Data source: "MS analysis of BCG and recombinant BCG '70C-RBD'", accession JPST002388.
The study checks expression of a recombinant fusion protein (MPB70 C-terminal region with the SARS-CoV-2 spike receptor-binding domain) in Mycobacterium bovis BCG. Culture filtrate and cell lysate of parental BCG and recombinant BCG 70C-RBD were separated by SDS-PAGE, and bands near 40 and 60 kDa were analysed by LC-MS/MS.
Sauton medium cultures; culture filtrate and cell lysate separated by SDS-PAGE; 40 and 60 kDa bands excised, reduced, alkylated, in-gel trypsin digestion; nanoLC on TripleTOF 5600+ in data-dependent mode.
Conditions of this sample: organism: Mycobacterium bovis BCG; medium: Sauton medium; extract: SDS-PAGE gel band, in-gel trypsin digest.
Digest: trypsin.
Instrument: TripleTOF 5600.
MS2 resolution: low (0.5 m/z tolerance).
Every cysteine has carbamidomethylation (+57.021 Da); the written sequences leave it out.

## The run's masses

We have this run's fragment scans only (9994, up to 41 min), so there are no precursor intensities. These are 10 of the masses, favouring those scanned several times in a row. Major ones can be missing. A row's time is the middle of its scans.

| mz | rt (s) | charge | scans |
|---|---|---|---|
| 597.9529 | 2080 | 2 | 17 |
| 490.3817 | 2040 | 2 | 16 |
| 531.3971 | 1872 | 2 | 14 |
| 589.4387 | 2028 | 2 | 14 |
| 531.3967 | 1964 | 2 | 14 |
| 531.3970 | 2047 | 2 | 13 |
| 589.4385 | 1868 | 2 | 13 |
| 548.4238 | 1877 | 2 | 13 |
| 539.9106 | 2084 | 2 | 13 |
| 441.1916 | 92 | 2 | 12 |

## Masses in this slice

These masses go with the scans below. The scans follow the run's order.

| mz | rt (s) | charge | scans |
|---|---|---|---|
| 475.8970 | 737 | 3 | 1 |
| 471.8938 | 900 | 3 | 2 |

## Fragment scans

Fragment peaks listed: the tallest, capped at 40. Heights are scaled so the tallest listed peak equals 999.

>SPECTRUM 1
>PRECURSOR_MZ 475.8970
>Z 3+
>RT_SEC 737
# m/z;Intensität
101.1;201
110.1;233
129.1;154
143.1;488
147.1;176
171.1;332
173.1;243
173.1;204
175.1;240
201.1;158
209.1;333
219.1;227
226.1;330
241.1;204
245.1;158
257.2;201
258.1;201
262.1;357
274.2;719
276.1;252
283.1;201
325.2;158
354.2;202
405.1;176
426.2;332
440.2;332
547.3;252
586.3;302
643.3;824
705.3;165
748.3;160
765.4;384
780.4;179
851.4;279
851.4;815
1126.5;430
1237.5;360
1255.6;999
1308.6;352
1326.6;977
Assignment: TAACSNAKFGAAEK [30%] / MAAADDRKTTM(+15.99)AK [15%] / another sequence or form [55%]
Peak labels, taking the likeliest candidate: y1 (147.1), y2 (276.1), b2 (173.1), y1-H2O (129.1), y2-H2O (258.1), b3-H2O (226.1)

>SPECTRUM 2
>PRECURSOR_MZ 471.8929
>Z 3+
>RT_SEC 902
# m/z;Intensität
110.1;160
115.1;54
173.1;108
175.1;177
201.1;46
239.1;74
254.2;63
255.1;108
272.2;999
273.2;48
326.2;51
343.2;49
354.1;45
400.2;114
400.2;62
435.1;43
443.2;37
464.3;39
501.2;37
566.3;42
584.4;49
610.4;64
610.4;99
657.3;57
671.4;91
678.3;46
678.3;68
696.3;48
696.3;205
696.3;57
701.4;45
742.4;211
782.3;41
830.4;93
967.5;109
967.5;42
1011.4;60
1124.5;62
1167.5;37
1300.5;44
Assignment: EAAEVDDQRPQR [30%] / another sequence or form [70%]
Peak labels: y1 (175.1), b2 (201.1), b3 (272.2), y6-NH3 (782.3), y9-H2O (1124.5), b3-H2O (254.2), b3-NH3 (255.1), a2 (173.1), a8 (830.4), y3 or y6(2+) (400.2)

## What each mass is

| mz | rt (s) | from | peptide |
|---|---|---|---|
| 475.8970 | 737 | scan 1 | TAACSNAKFGAAEK (only a guess) |
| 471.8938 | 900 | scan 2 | EAAEVDDQRPQR (only a guess) |